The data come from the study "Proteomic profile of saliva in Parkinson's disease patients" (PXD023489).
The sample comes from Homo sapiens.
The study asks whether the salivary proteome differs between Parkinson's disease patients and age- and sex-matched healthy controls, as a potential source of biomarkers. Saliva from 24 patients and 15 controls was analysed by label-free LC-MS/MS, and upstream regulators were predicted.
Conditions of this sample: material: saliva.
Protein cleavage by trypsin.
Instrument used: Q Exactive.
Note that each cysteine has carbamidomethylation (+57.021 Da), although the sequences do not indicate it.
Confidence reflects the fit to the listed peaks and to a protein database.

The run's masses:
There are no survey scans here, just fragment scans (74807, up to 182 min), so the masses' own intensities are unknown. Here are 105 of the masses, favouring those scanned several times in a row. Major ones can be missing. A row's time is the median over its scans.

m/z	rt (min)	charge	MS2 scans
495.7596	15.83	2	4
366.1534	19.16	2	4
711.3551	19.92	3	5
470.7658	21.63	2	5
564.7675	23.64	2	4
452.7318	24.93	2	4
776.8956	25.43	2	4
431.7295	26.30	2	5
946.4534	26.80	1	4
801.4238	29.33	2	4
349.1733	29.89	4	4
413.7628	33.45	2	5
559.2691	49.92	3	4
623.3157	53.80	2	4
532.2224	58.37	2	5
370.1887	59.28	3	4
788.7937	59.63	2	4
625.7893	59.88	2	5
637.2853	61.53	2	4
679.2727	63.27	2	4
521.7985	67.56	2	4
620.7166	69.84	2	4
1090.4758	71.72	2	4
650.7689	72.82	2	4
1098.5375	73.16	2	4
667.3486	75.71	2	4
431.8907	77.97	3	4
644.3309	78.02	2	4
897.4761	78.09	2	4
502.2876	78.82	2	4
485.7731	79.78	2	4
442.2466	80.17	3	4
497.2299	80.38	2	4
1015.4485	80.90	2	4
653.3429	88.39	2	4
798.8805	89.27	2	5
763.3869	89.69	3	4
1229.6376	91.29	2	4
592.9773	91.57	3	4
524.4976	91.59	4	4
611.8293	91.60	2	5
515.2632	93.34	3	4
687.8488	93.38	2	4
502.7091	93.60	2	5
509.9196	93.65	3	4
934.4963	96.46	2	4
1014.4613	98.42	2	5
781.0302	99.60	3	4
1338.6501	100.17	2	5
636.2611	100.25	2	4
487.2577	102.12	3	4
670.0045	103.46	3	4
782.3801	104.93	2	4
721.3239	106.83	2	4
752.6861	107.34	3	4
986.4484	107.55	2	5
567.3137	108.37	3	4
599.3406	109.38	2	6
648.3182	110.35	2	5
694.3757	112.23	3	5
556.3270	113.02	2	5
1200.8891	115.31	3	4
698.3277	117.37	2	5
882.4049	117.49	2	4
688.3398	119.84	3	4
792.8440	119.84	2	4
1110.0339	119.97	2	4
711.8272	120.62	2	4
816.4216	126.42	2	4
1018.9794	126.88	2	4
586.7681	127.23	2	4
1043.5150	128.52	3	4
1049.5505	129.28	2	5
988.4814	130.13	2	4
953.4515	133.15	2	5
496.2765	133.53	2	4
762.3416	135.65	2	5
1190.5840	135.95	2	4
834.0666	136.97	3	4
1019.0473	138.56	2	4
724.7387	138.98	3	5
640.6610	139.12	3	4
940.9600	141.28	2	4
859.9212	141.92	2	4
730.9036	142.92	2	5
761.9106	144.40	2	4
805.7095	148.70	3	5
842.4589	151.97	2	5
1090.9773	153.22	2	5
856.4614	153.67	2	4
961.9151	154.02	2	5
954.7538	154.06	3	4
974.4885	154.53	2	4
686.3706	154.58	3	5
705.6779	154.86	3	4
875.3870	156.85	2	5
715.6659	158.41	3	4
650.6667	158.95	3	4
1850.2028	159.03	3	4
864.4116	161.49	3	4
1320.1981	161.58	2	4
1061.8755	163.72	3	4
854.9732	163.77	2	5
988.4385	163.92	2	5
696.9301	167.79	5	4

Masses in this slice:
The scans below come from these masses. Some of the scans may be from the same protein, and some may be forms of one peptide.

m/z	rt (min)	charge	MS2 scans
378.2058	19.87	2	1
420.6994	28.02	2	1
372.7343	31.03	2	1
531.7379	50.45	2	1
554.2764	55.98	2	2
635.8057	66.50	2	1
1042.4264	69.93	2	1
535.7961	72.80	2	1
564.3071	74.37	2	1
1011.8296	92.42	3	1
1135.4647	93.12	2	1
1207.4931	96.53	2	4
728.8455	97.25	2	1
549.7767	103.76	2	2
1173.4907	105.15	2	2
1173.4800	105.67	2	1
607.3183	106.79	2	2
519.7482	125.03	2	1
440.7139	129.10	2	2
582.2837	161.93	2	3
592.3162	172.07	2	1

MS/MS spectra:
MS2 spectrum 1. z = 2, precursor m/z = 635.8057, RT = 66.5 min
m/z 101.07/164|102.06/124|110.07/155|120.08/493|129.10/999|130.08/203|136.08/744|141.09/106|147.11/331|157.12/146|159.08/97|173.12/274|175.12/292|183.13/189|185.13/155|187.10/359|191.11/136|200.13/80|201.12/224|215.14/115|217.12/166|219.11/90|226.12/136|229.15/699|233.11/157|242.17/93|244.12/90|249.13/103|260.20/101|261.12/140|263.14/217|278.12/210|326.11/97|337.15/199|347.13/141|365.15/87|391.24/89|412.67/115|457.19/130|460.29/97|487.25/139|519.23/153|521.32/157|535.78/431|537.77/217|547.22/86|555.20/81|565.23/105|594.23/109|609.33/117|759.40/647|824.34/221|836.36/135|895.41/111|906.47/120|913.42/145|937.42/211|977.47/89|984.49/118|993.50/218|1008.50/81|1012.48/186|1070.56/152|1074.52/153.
Annotation: 175.12: y1 +R, 460.29: y4 +ATL, 759.40: y7 +PSD, 906.47: y8 +F, 993.50: y9 +S, 278.12: b2 +YN, 365.15: b3 +S, 347.13: b3-H2O, 337.15: a3, 120.08: imm F, 136.08: imm Y
Suggested sequence: YNSFPSDATLR
Confidence: 99%
Other candidates: n/a
Source protein: Scavenger receptor cysteine-rich domain-containing protein DMBT1 (DMBT1, Q9UGM3)

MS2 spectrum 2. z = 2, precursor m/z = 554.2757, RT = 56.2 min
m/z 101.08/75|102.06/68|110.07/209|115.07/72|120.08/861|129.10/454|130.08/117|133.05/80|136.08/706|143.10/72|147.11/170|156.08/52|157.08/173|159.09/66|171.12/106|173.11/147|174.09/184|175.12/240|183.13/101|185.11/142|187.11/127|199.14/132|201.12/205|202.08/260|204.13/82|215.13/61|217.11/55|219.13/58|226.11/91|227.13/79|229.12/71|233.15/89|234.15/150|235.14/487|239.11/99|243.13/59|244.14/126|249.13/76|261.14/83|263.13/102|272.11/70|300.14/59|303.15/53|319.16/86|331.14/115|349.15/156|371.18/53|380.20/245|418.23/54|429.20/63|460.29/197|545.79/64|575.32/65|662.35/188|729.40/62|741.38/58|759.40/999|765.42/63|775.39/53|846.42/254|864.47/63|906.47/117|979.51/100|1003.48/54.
Compared with scan 1, this peptide measures about 163.06 Da lighter. Shared peaks include that scan's y4, y7 and y8. Shifted by that mass: scan 1's b3 to 202.08 (b2 here).
Annotation: 460.29: y4, 575.32: y5 +D, 662.35: y6 +S, 759.40: y7 +P, 380.20: y7 2+, 906.47: y8 +F, 202.08: b2 +NS, 349.15: b3 +F, 741.38: y7-H2O, 331.14: b3-H2O, 120.08: imm F
Suggested sequence: NSFPSDATLR
Confidence: 99%
Other candidates: n/a
Source protein: Scavenger receptor cysteine-rich domain-containing protein DMBT1 (DMBT1, Q9UGM3)

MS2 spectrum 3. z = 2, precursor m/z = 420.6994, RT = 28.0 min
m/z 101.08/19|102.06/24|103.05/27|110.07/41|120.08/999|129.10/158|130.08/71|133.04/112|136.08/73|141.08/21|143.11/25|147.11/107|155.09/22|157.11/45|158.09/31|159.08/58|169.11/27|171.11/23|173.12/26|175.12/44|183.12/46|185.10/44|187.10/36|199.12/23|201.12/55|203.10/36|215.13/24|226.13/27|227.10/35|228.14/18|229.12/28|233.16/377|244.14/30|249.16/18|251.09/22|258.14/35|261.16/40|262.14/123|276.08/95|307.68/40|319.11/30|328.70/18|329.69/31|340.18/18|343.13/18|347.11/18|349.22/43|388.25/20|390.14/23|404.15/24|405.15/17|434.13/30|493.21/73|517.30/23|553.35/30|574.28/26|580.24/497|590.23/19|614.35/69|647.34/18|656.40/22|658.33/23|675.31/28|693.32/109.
Annotation: 147.11: y1 +K, 262.14: y2 +D, 493.21: y4 +AC, 580.24: y5 +S, 693.32: y6 +L, 261.16: b2 +FL, 405.15: y3-NH3, 675.31: y6-H2O, 233.16: a2, 201.12: int(LS), 319.11: int(SAC), 434.13: int(SACD), 120.08: imm F, 133.04: imm C(cam)
Suggested sequence: FLSACDK
Confidence: 95%
Other candidates: n/a
Source protein: Protein S100-A7 (S100A7, P31151) (or a close relative)

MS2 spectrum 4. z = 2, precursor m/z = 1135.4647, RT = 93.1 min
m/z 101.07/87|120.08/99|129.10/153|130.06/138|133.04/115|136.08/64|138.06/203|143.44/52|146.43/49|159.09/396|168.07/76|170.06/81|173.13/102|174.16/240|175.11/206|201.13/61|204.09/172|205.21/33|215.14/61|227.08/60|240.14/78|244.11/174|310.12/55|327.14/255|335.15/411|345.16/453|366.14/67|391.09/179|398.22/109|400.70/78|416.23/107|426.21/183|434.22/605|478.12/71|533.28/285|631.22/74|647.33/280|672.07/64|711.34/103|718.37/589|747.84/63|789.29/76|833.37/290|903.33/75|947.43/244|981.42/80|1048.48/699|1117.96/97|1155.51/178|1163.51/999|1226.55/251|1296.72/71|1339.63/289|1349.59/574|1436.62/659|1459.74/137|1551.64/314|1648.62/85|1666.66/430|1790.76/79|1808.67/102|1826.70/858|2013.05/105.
Annotation: 335.15: y2 +CR, 434.22: y3 +V, 533.28: y4 +V, 647.33: y5 +N, 718.37: y6 +A, 947.43: y8 +ND, 1048.48: y9 +T, 1163.51: y10 +D, 1349.59: y11 +W, 1436.62: y12 +S, 1551.64: y13 +D, 1666.66: y14 +D, 1826.70: y15 +C, 244.11: b2 +WG, 345.16: b3 +T, 1808.67: y15-H2O, 327.14: b3-H2O, 426.21: b4-H2O, 903.33: b8-H2O, 391.09: int(CDD), 478.12: int(CDDS), 133.04: imm C(cam), 159.09: imm W
Suggested sequence: WGTVCDDSWDTNDANVVCR
Confidence: 99%
Other candidates: n/a
Source protein: Scavenger receptor cysteine-rich domain-containing protein DMBT1 (DMBT1, Q9UGM3)

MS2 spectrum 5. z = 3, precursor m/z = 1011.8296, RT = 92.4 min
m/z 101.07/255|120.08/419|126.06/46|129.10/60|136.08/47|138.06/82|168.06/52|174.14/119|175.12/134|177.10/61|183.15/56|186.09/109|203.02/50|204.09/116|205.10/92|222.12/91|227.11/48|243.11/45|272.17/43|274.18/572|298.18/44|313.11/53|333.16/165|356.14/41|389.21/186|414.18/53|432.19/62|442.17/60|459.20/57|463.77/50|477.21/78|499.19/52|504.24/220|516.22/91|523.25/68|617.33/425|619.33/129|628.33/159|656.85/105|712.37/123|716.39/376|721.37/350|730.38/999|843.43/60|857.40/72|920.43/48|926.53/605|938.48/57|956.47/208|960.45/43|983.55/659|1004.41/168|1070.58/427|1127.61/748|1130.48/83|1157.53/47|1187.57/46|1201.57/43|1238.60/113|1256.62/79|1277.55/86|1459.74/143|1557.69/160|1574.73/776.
Annotation: 175.12: y1 +R, 274.18: y2 +V, 389.21: y3 +D, 504.24: y4 +D, 617.33: y5 +L, 716.39: y6 +V, 926.53: y8 +PI, 463.77: y8 2+, 983.55: y9 +G, 1070.58: y10 +S, 1127.61: y11 +G, 628.33: y12 2+ +Q, 656.85: y13 2+ +G, 1459.74: y14 +F, 730.38: y14 2+, 459.20: b4, 516.22: b5 +G, 619.33: y12-H2O 2+, 721.37: y14-H2O 2+, 442.17: b4-NH3, 499.19: b5-NH3, 101.07: a1, 177.10: int(FG-CO), 186.09: int(NA), 205.10: int(FG), 243.11: int(GNA), 333.16: int(FGQ), 120.08: imm F
Suggested sequence: QLGCGWAM(+15.99)SAPGNARFGQGSGPIVLDDVR as its M+1 isotope
Confidence: 85%
Other candidates: n/a
Source protein: Scavenger receptor cysteine-rich domain-containing protein DMBT1 (DMBT1, Q9UGM3)

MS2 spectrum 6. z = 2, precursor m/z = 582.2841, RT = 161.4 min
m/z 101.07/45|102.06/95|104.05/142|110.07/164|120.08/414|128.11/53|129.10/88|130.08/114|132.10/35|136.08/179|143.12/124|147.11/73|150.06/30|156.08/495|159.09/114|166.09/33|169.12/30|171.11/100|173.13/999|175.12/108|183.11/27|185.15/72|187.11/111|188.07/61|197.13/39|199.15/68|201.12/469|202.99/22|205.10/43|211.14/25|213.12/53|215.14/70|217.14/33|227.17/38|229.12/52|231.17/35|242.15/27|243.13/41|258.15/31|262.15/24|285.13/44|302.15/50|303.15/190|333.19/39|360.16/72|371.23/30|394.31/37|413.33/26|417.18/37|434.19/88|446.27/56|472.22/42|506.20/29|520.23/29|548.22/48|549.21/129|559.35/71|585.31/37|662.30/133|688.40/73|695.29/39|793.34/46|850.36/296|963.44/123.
Annotation: 156.08: y1 +H, 303.15: y2 +F, 434.19: y3 +M, 549.21: y4 +D, 662.30: y5 +I, 793.34: y6 +M, 850.36: y7 +G, 963.44: y8 +I, 201.12: b2 +SI, 371.23: b4 +IG, 285.13: y2-H2O, 183.11: b2-H2O, 173.13: a2, 143.12: int(IG-CO), 171.11: int(IG), 229.12: int(ID), 302.15: int(IGM), 360.16: int(MID), 417.18: int(GMID), 104.05: imm M, 110.07: imm H, 120.08: imm F
Suggested sequence: SIIGMIDMFH
Confidence: 99%
Other candidates: n/a
Source protein: Protein S100-A7 (S100A7, P31151) (or a close relative)

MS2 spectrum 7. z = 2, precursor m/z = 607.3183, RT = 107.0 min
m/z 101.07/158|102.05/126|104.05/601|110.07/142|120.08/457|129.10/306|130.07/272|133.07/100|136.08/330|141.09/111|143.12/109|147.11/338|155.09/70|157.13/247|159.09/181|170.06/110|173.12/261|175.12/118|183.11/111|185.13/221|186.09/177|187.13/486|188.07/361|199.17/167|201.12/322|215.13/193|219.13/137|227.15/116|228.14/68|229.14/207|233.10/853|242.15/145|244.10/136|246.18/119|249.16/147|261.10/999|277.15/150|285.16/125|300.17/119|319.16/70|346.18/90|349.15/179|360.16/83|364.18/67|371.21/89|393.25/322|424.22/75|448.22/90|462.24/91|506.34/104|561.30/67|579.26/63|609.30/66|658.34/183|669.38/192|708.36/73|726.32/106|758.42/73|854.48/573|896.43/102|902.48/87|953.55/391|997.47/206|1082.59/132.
Annotation: 147.11: y1 +K, 246.18: y2 +V, 393.25: y3 +F, 506.34: y4 +I, 669.38: y5 +Y, 854.48: y7 +GQ, 953.55: y8 +V, 1082.59: y9 +E, 261.10: b2 +ME, 360.16: b3 +V, 233.10: a2, 186.09: int(GQ), 285.16: int(VGQ), 349.15: int(GQY), 424.22: int(YIF), 448.22: int(VGQY), 462.24: int(GQYI), 101.07: imm Q, 102.05: imm E, 104.05: imm M, 120.08: imm F, 136.08: imm Y
Suggested sequence: MEVGQYIFVK
Confidence: 99%
Other candidates: n/a
Source protein: NADPH oxidase 2 (CYBB, P04839)

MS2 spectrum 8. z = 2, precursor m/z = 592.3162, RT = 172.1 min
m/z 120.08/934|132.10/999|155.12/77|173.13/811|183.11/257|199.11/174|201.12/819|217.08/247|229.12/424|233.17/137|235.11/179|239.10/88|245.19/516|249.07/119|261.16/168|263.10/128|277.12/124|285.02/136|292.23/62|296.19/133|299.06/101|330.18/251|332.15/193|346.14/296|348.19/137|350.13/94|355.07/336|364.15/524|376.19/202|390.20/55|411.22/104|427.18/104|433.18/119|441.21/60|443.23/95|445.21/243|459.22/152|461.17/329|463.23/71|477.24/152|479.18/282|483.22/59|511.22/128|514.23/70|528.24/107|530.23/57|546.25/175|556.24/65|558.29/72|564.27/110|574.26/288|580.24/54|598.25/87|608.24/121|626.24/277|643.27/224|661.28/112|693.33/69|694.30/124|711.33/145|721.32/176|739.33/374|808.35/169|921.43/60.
Annotation: 132.10: y1 +L, 245.19: y2 +L, 229.12: b2 +ID, 376.19: b3 +F, 739.33: b6 +SEF, 445.21: b4-H2O, 574.26: b5-H2O, 721.32: b6-H2O, 921.43: b8-H2O, 201.12: a2, 348.19: a3, 711.33: a6, 346.14: int(FSE-H2O), 350.13: int(DFS), 364.15: int(FSE), 390.20: int(EFL), 477.24: int(SEFL), 479.18: int(DFSE), 511.22: int(FSEF), 120.08: imm F
Suggested sequence: IDFSEFLSLL
Confidence: 99%
Other candidates: n/a
Source protein: Protein S100-A7 (S100A7, P31151) (or a close relative)

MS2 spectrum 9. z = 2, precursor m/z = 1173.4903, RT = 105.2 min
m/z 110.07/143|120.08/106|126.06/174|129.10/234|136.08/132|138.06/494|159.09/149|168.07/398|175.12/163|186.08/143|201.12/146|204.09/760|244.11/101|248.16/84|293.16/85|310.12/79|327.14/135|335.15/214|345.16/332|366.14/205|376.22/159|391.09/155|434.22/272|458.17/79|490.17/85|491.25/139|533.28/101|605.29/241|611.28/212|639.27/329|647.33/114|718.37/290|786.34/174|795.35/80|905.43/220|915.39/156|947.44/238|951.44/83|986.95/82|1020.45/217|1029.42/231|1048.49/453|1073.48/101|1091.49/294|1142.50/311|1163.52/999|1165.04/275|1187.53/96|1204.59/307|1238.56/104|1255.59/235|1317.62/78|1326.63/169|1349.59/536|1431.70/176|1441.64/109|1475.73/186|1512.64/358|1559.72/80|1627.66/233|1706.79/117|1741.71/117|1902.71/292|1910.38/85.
Annotation: 175.12: y1 +R, 335.15: y2 +C, 434.22: y3 +V, 533.28: y4 +V, 647.33: y5 +N, 718.37: y6 +A, 947.44: y8 +ND, 1048.49: y9 +T, 1163.52: y10 +D, 1349.59: y11 +W, 1512.64: y12 +Y, 1627.66: y13 +D, 1902.71: y15 +CD, 244.11: b2 +WG, 345.16: b3 +T, 327.14: b3-H2O, 391.09: int(CDD), 136.08: imm Y, 159.09: imm W
Suggested sequence: WGTVCDDYWDTNDANVVCR
Confidence: 90%
Other candidates: n/a
Source protein: Scavenger receptor cysteine-rich domain-containing protein DMBT1 (DMBT1, Q9UGM3)

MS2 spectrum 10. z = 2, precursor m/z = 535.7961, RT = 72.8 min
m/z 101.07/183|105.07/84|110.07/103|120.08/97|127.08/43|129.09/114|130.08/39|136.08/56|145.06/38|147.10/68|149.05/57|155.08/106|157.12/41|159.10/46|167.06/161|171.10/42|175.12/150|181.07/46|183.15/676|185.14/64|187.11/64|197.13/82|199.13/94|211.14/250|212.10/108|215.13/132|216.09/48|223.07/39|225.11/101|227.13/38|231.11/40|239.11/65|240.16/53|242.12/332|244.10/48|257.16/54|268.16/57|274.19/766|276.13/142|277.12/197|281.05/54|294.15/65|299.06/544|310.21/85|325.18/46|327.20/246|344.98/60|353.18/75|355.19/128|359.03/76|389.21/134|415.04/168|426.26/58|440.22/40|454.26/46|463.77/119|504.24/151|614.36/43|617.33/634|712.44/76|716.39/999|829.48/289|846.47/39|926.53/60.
Annotation: 175.12: y1 +R, 274.19: y2 +V, 389.21: y3 +D, 504.24: y4 +D, 617.33: y5 +L, 716.39: y6 +V, 829.48: y7 +I, 926.53: y8 +P, 463.77: y8 2+, 454.26: b5
Suggested sequence: SGPIVLDDVR
Confidence: 99%
Other candidates: n/a
Source protein: Scavenger receptor cysteine-rich domain-containing protein DMBT1 (DMBT1, Q9UGM3)

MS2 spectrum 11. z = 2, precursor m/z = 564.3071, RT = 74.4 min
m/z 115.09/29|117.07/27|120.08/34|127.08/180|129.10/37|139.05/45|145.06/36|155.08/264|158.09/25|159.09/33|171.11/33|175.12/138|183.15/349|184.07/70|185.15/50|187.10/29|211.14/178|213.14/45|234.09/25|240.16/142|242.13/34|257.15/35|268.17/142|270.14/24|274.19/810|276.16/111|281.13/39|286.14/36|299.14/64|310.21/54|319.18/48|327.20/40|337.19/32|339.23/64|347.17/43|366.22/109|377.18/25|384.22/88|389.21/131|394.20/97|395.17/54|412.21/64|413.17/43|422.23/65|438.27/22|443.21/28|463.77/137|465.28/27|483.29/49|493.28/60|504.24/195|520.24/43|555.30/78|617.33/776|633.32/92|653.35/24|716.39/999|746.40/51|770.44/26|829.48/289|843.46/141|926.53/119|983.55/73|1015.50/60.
Against scan 10, this peptide measures about 57.02 Da heavier. Recurring here: that scan's y2, y3, y4, y5, y6, y7, y8 and y8 2+.
Annotation: 175.12: y1 +R, 274.19: y2 +V, 389.21: y3 +D, 504.24: y4 +D, 617.33: y5 +L, 716.39: y6 +V, 829.48: y7 +I, 926.53: y8 +P, 463.77: y8 2+, 983.55: y9 +G, 145.06: b2 +GS, 299.14: b4 +GP, 158.09: y1-NH3, 184.07: b3-H2O, 493.28: b6-H2O, 117.07: a2, 555.30: precursor-H2O 2+, 155.08: int(GP), 211.14: int(PI), 268.17: int(GPI), 443.21: int(VLDD), 653.35: int(PIVLDD)
Suggested sequence: GSGPIVLDDVR
Confidence: 99%
Other candidates: n/a
Source protein: Scavenger receptor cysteine-rich domain-containing protein DMBT1 (DMBT1, Q9UGM3)

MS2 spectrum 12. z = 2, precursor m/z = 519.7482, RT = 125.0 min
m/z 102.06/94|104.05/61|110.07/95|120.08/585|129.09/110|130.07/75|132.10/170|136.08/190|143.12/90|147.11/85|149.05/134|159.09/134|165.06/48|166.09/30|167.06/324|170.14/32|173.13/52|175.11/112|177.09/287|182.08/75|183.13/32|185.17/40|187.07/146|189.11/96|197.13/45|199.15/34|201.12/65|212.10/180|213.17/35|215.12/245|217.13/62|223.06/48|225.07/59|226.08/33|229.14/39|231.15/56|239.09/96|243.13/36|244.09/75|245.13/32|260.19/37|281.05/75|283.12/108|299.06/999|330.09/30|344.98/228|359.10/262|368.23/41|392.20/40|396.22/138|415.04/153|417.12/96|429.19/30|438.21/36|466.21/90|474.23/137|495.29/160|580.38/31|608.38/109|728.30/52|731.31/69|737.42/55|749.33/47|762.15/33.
Annotation: 177.09: y2 +SA, 244.09: b2 +EN, 749.33: b6, 226.08: b2-H2O, 731.31: b6-H2O, 102.06: a1, 120.08: imm F
Suggested sequence: ENFPNFLSA
Confidence: 30%
Other candidates: n/a
Source protein: Protein S100-A7 (S100A7, P31151) (or a close relative), if the peptide is right

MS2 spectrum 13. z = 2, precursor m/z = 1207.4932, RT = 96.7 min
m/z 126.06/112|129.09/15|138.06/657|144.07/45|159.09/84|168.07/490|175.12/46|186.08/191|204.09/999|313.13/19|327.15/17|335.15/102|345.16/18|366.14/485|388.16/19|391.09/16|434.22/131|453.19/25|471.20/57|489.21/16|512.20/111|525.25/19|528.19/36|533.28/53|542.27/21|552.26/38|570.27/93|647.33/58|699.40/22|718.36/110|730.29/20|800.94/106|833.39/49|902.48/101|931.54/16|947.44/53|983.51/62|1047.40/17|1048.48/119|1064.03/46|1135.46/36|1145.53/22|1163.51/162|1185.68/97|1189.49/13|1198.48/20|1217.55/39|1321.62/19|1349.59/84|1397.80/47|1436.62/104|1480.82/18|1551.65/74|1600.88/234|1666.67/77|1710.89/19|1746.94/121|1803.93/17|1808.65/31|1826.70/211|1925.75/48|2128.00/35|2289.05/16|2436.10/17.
Against scan 4, this peptide measures about 144.06 Da heavier. Shared peaks include scan 4's y8, y9, y10, y11, y12, y13, y14 and y15. Shifted by that mass: that scan's b2 to 388.16 (b4 here), b3 to 489.21 (b5 here).
Annotation: 175.12: y1 +R, 335.15: y2 +C, 434.22: y3 +V, 647.33: y5 +NV, 718.36: y6 +A, 833.39: y7 +D, 947.44: y8 +N, 1048.48: y9 +T, 1163.51: y10 +D, 1349.59: y11 +W, 1436.62: y12 +S, 1551.65: y13 +D, 1666.67: y14 +D, 1826.70: y15 +C, 1135.46: y19 2+, 388.16: b4, 489.21: b5 +T, 313.13: b3-H2O, 471.20: b5-H2O, 570.27: b6-H2O, 730.29: b7-H2O, 1198.48: precursor-H2O 2+, 327.15: int(WGT-H2O), 345.16: int(WGT), 391.09: int(CDD), 159.09: imm W
Suggested sequence: GSWGTVCDDSWDTNDANVVCR
Confidence: 99%
Other candidates: n/a
Source protein: Scavenger receptor cysteine-rich domain-containing protein DMBT1 (DMBT1, Q9UGM3)

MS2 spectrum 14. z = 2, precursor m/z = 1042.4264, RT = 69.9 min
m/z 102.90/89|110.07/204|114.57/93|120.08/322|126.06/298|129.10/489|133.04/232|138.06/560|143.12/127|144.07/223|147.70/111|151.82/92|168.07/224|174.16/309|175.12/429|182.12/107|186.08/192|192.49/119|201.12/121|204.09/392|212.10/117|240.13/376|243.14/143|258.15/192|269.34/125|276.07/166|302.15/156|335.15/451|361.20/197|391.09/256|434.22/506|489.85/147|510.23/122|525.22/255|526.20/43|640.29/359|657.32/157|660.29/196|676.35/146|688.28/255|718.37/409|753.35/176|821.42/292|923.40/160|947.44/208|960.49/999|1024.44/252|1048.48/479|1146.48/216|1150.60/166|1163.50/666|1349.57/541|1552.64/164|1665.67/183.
Compared with scan 4, the neutral mass is about 186.08 Da lighter. Shared peaks include scan 4's y2, y3, y6, y8, y9 and y10.
Annotation: 175.12: y1 +R, 335.15: y2 +C, 434.22: y3 +V, 718.37: y6 +ANV, 947.44: y8 +ND, 1048.48: y9 +T, 1163.50: y10 +D, 258.15: b3 +GTV, 1146.48: y10-NH3, 240.13: b3-H2O, 391.09: int(CDD), 133.04: imm C(cam)
Suggested sequence: GTVCDDSWDTNDANVVCR
Confidence: 99%
Other candidates: n/a
Source protein: Scavenger receptor cysteine-rich domain-containing protein DMBT1 (DMBT1, Q9UGM3)

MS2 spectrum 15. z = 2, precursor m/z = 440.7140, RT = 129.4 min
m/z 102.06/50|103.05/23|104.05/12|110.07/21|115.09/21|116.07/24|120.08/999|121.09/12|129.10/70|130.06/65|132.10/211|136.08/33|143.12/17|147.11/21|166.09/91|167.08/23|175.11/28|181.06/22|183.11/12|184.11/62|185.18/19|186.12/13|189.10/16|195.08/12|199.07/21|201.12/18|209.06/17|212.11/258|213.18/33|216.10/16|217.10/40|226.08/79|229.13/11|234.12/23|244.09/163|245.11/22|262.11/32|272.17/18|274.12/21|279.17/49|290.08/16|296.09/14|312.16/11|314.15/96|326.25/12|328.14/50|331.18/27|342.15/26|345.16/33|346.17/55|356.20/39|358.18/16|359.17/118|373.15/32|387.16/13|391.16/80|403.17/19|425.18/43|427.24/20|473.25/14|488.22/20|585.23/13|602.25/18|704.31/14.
Annotation: 132.10: y1 +L, 279.17: y2 +F, 244.09: b2 +EN, 391.16: b3 +F, 488.22: b4 +P, 602.25: b5 +N, 226.08: b2-H2O, 373.15: b3-H2O, 585.23: b5-NH3, 102.06: a1, 216.10: a2, 359.17: int(NFP), 120.08: imm F
Suggested sequence: ENFPNFL
Confidence: 95%
Other candidates: n/a
Source protein: Protein S100-A7 (S100A7, P31151) (or a close relative)

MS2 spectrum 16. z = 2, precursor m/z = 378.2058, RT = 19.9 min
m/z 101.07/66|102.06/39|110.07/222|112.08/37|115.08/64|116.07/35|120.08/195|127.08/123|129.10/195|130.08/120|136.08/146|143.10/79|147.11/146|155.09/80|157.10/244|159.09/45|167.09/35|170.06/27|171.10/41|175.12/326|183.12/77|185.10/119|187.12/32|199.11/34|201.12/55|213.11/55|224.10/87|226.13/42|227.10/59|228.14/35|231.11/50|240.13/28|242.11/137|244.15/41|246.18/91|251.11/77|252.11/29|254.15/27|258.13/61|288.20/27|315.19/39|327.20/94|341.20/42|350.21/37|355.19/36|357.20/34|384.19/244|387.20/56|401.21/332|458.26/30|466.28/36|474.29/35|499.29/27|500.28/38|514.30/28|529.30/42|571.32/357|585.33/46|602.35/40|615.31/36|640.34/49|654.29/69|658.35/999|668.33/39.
Annotation: 175.12: y1 +R, 401.21: y3 +PE, 514.30: y4 +I, 571.32: y5 +G, 658.35: y6 +S, 242.11: b3 +PSG, 355.19: b4 +I, 384.19: y3-NH3, 640.34: y6-H2O, 224.10: b3-H2O, 157.10: a2, 327.20: a4, 227.10: int(PE), 102.06: imm E
Suggested sequence: PSGIPER
Confidence: 98%
Other candidates: n/a
Source protein: Immunoglobulin lambda variable 3-27 (IGLV3-27, P01718) (or a close relative)

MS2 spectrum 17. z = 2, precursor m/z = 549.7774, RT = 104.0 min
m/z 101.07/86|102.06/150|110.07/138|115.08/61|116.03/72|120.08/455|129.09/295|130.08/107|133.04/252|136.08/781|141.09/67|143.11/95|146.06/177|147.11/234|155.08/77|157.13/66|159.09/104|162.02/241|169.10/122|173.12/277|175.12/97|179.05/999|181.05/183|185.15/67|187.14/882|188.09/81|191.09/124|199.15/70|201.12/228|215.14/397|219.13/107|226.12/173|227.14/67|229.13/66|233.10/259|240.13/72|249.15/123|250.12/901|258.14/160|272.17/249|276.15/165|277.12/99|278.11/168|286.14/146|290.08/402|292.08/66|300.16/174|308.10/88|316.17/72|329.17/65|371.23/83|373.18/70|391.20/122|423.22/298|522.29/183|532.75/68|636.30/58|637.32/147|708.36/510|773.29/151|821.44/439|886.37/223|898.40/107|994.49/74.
Annotation: 276.15: y2 +EK, 423.22: y3 +F, 522.29: y4 +V, 637.32: y5 +D, 708.36: y6 +A, 821.44: y7 +L, 278.11: b2 +NY, 391.20: b3 +L, 258.14: y2-H2O, 373.18: b3-H2O, 250.12: a2, 286.14: int(ADV), 300.16: int(LAD), 102.06: imm E, 120.08: imm F, 136.08: imm Y
Suggested sequence: NYLADVFEK
Confidence: 99%
Other candidates: n/a
Source protein: Protein S100-A7 (S100A7, P31151)

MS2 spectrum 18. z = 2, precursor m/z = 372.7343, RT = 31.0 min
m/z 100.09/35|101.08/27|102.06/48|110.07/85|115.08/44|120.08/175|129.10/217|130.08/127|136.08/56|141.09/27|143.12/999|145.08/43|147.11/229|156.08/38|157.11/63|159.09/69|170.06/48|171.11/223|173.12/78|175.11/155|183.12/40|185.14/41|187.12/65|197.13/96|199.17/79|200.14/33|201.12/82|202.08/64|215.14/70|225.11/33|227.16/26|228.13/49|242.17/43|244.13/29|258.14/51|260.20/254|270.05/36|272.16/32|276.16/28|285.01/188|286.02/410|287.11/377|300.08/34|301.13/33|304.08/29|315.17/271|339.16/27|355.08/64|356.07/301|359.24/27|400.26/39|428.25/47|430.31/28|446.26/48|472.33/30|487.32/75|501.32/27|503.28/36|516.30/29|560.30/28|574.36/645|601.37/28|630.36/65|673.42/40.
Annotation: 147.11: y1 +K, 260.20: y2 +I, 430.31: y4 +GI, 487.32: y5 +G, 574.36: y6 +S, 673.42: y7 +V, 171.11: b2 +AV, 258.14: b3 +S, 315.17: b4 +G, 130.08: y1-NH3, 143.12: a2, 228.13: int(GGI)
Suggested sequence: AVSGGIIK
Confidence: 98%
Other candidates: n/a
Source protein: Scavenger receptor cysteine-rich domain-containing protein DMBT1 (DMBT1, Q9UGM3)

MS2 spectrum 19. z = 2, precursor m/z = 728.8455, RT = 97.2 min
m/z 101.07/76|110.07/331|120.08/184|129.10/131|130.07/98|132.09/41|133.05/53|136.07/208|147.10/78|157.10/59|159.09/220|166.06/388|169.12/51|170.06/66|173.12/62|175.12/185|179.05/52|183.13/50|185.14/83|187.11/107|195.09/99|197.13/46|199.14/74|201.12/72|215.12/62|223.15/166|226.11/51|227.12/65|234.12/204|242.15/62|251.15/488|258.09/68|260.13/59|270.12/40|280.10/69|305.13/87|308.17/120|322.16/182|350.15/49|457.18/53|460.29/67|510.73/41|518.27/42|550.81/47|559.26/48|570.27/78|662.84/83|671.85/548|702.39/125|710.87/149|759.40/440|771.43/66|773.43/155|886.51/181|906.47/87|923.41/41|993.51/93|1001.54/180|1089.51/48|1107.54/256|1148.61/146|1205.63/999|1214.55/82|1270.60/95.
Compared with scan 1, this peptide measures about 186.08 Da heavier. Recurring here: scan 1's y1, y4, y7, y8 and y9.
Annotation: 175.12: y1 +R, 460.29: y4 +ATL, 759.40: y7 +PSD, 906.47: y8 +F, 993.51: y9 +S, 1107.54: y10 +N, 1270.60: y11 +Y, 350.15: b2 +WY, 322.16: a2, 120.08: imm F, 136.07: imm Y, 159.09: imm W
Suggested sequence: WYNSFPSDATLR
Confidence: 99%
Other candidates: n/a
Source protein: Scavenger receptor cysteine-rich domain-containing protein DMBT1 (DMBT1, Q9UGM3)

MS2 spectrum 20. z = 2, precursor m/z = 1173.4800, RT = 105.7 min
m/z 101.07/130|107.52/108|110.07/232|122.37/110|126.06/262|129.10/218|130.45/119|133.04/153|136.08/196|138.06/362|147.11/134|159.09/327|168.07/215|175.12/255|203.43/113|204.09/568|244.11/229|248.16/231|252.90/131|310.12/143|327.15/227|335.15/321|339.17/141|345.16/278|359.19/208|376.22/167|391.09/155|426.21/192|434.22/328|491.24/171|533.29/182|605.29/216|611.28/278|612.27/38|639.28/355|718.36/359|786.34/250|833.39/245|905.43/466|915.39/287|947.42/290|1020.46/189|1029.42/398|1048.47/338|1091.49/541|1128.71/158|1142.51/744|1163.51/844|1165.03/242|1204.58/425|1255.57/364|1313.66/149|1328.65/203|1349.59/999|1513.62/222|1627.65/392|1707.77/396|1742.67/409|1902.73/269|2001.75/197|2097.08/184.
The same precursor as scan 9. Shared peaks include scan 9's y3, y4, y6, y8, y9, y10, y11 and y15.
Annotation: 175.12: y1 +R, 335.15: y2 +C, 434.22: y3 +V, 533.29: y4 +V, 718.36: y6 +AN, 833.39: y7 +D, 947.42: y8 +N, 1048.47: y9 +T, 1163.51: y10 +D, 1349.59: y11 +W, 1902.73: y15, 244.11: b2 +WG, 345.16: b3 +T, 327.15: b3-H2O, 426.21: b4-H2O, 391.09: int(CDD), 133.04: imm C(cam), 136.08: imm Y, 159.09: imm W
Suggested sequence: WGTVCDDYWDTNDANVVCR
Confidence: 99%
Other candidates: n/a
Source protein: Scavenger receptor cysteine-rich domain-containing protein DMBT1 (DMBT1, Q9UGM3)

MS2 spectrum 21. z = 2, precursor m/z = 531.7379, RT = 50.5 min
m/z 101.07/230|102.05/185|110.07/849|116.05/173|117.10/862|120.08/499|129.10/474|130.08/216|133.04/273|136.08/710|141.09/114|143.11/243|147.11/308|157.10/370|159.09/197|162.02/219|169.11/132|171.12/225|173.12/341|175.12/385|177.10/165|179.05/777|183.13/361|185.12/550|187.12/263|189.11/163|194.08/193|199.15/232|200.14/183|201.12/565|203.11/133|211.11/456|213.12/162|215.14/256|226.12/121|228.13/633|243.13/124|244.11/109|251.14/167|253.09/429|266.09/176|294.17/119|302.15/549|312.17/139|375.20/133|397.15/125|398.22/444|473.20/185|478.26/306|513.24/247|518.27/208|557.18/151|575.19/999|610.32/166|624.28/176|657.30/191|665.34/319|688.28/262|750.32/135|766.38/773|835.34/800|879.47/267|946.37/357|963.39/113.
Annotation: 179.05: y1 +C, 575.19: y5, 688.28: y6 +L, 835.34: y7 +F, 963.39: y8 +Q, 228.13: b2 +VQ, 375.20: b3 +F, 557.18: y5-H2O, 946.37: y8-NH3, 473.20: y8-H2O 2+, 211.11: b2-NH3, 200.14: a2, 397.15: int(HDGS), 398.22: int(FLH), 513.24: int(FLHD), 110.07: imm H, 120.08: imm F
Suggested sequence: VQFLHDGSC
Confidence: 99%
Other candidates: n/a
Source protein: Serine protease inhibitor Kazal-type 7 (SPINK7, P58062)

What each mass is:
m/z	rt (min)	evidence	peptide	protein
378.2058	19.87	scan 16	PSGIPER	IGLV3-27 (or a close relative)
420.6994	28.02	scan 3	FLSACDK	S100A7 (or a close relative)
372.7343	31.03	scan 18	AVSGGIIK	DMBT1
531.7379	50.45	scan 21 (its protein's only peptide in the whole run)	VQFLHDGSC	SPINK7 (rests on one peptide)
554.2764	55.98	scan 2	NSFPSDATLR	DMBT1
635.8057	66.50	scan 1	YNSFPSDATLR	DMBT1
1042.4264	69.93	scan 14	GTVCDDSWDTNDANVVCR	DMBT1
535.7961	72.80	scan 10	SGPIVLDDVR	DMBT1
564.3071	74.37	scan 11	GSGPIVLDDVR	DMBT1
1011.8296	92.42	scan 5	QLGCGWAM(+15.99)SAPGNARFGQGSGPIVLDDVR as its M+1 isotope	DMBT1
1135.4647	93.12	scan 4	WGTVCDDSWDTNDANVVCR	DMBT1
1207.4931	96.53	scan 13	GSWGTVCDDSWDTNDANVVCR	DMBT1
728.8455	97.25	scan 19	WYNSFPSDATLR	DMBT1
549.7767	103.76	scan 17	NYLADVFEK	S100A7
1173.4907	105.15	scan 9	WGTVCDDYWDTNDANVVCR	DMBT1
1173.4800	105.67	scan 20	WGTVCDDYWDTNDANVVCR	DMBT1
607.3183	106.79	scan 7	MEVGQYIFVK	CYBB
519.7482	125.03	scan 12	ENFPNFLSA (only a guess)	S100A7 (or a close relative), if the peptide is right
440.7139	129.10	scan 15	ENFPNFL	S100A7 (or a close relative)
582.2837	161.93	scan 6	SIIGMIDMFH	S100A7 (or a close relative)
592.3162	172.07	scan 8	IDFSEFLSLL	S100A7 (or a close relative)

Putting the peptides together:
- Scans 1, 2, 4, 5, 9, 10, 11, 13, 14, 18, 19 and 20: 11 peptides of Scavenger receptor cysteine-rich domain-containing protein DMBT1 (DMBT1, Q9UGM3). These scans cover residues 121-141, 255-273, 292-302, 1033-1061, 1873-1884 and 2200-2207 of its 2413 residues.
- Scans 3, 6, 8, 15 and 17: 5 peptides of Protein S100-A7 (S100A7, P31151). These scans cover residues 9-18, 38-49, 53-61 and 70-79 of its 101 residues. 4 of the peptides could also come from a close relative. Scan 12 may belong here too.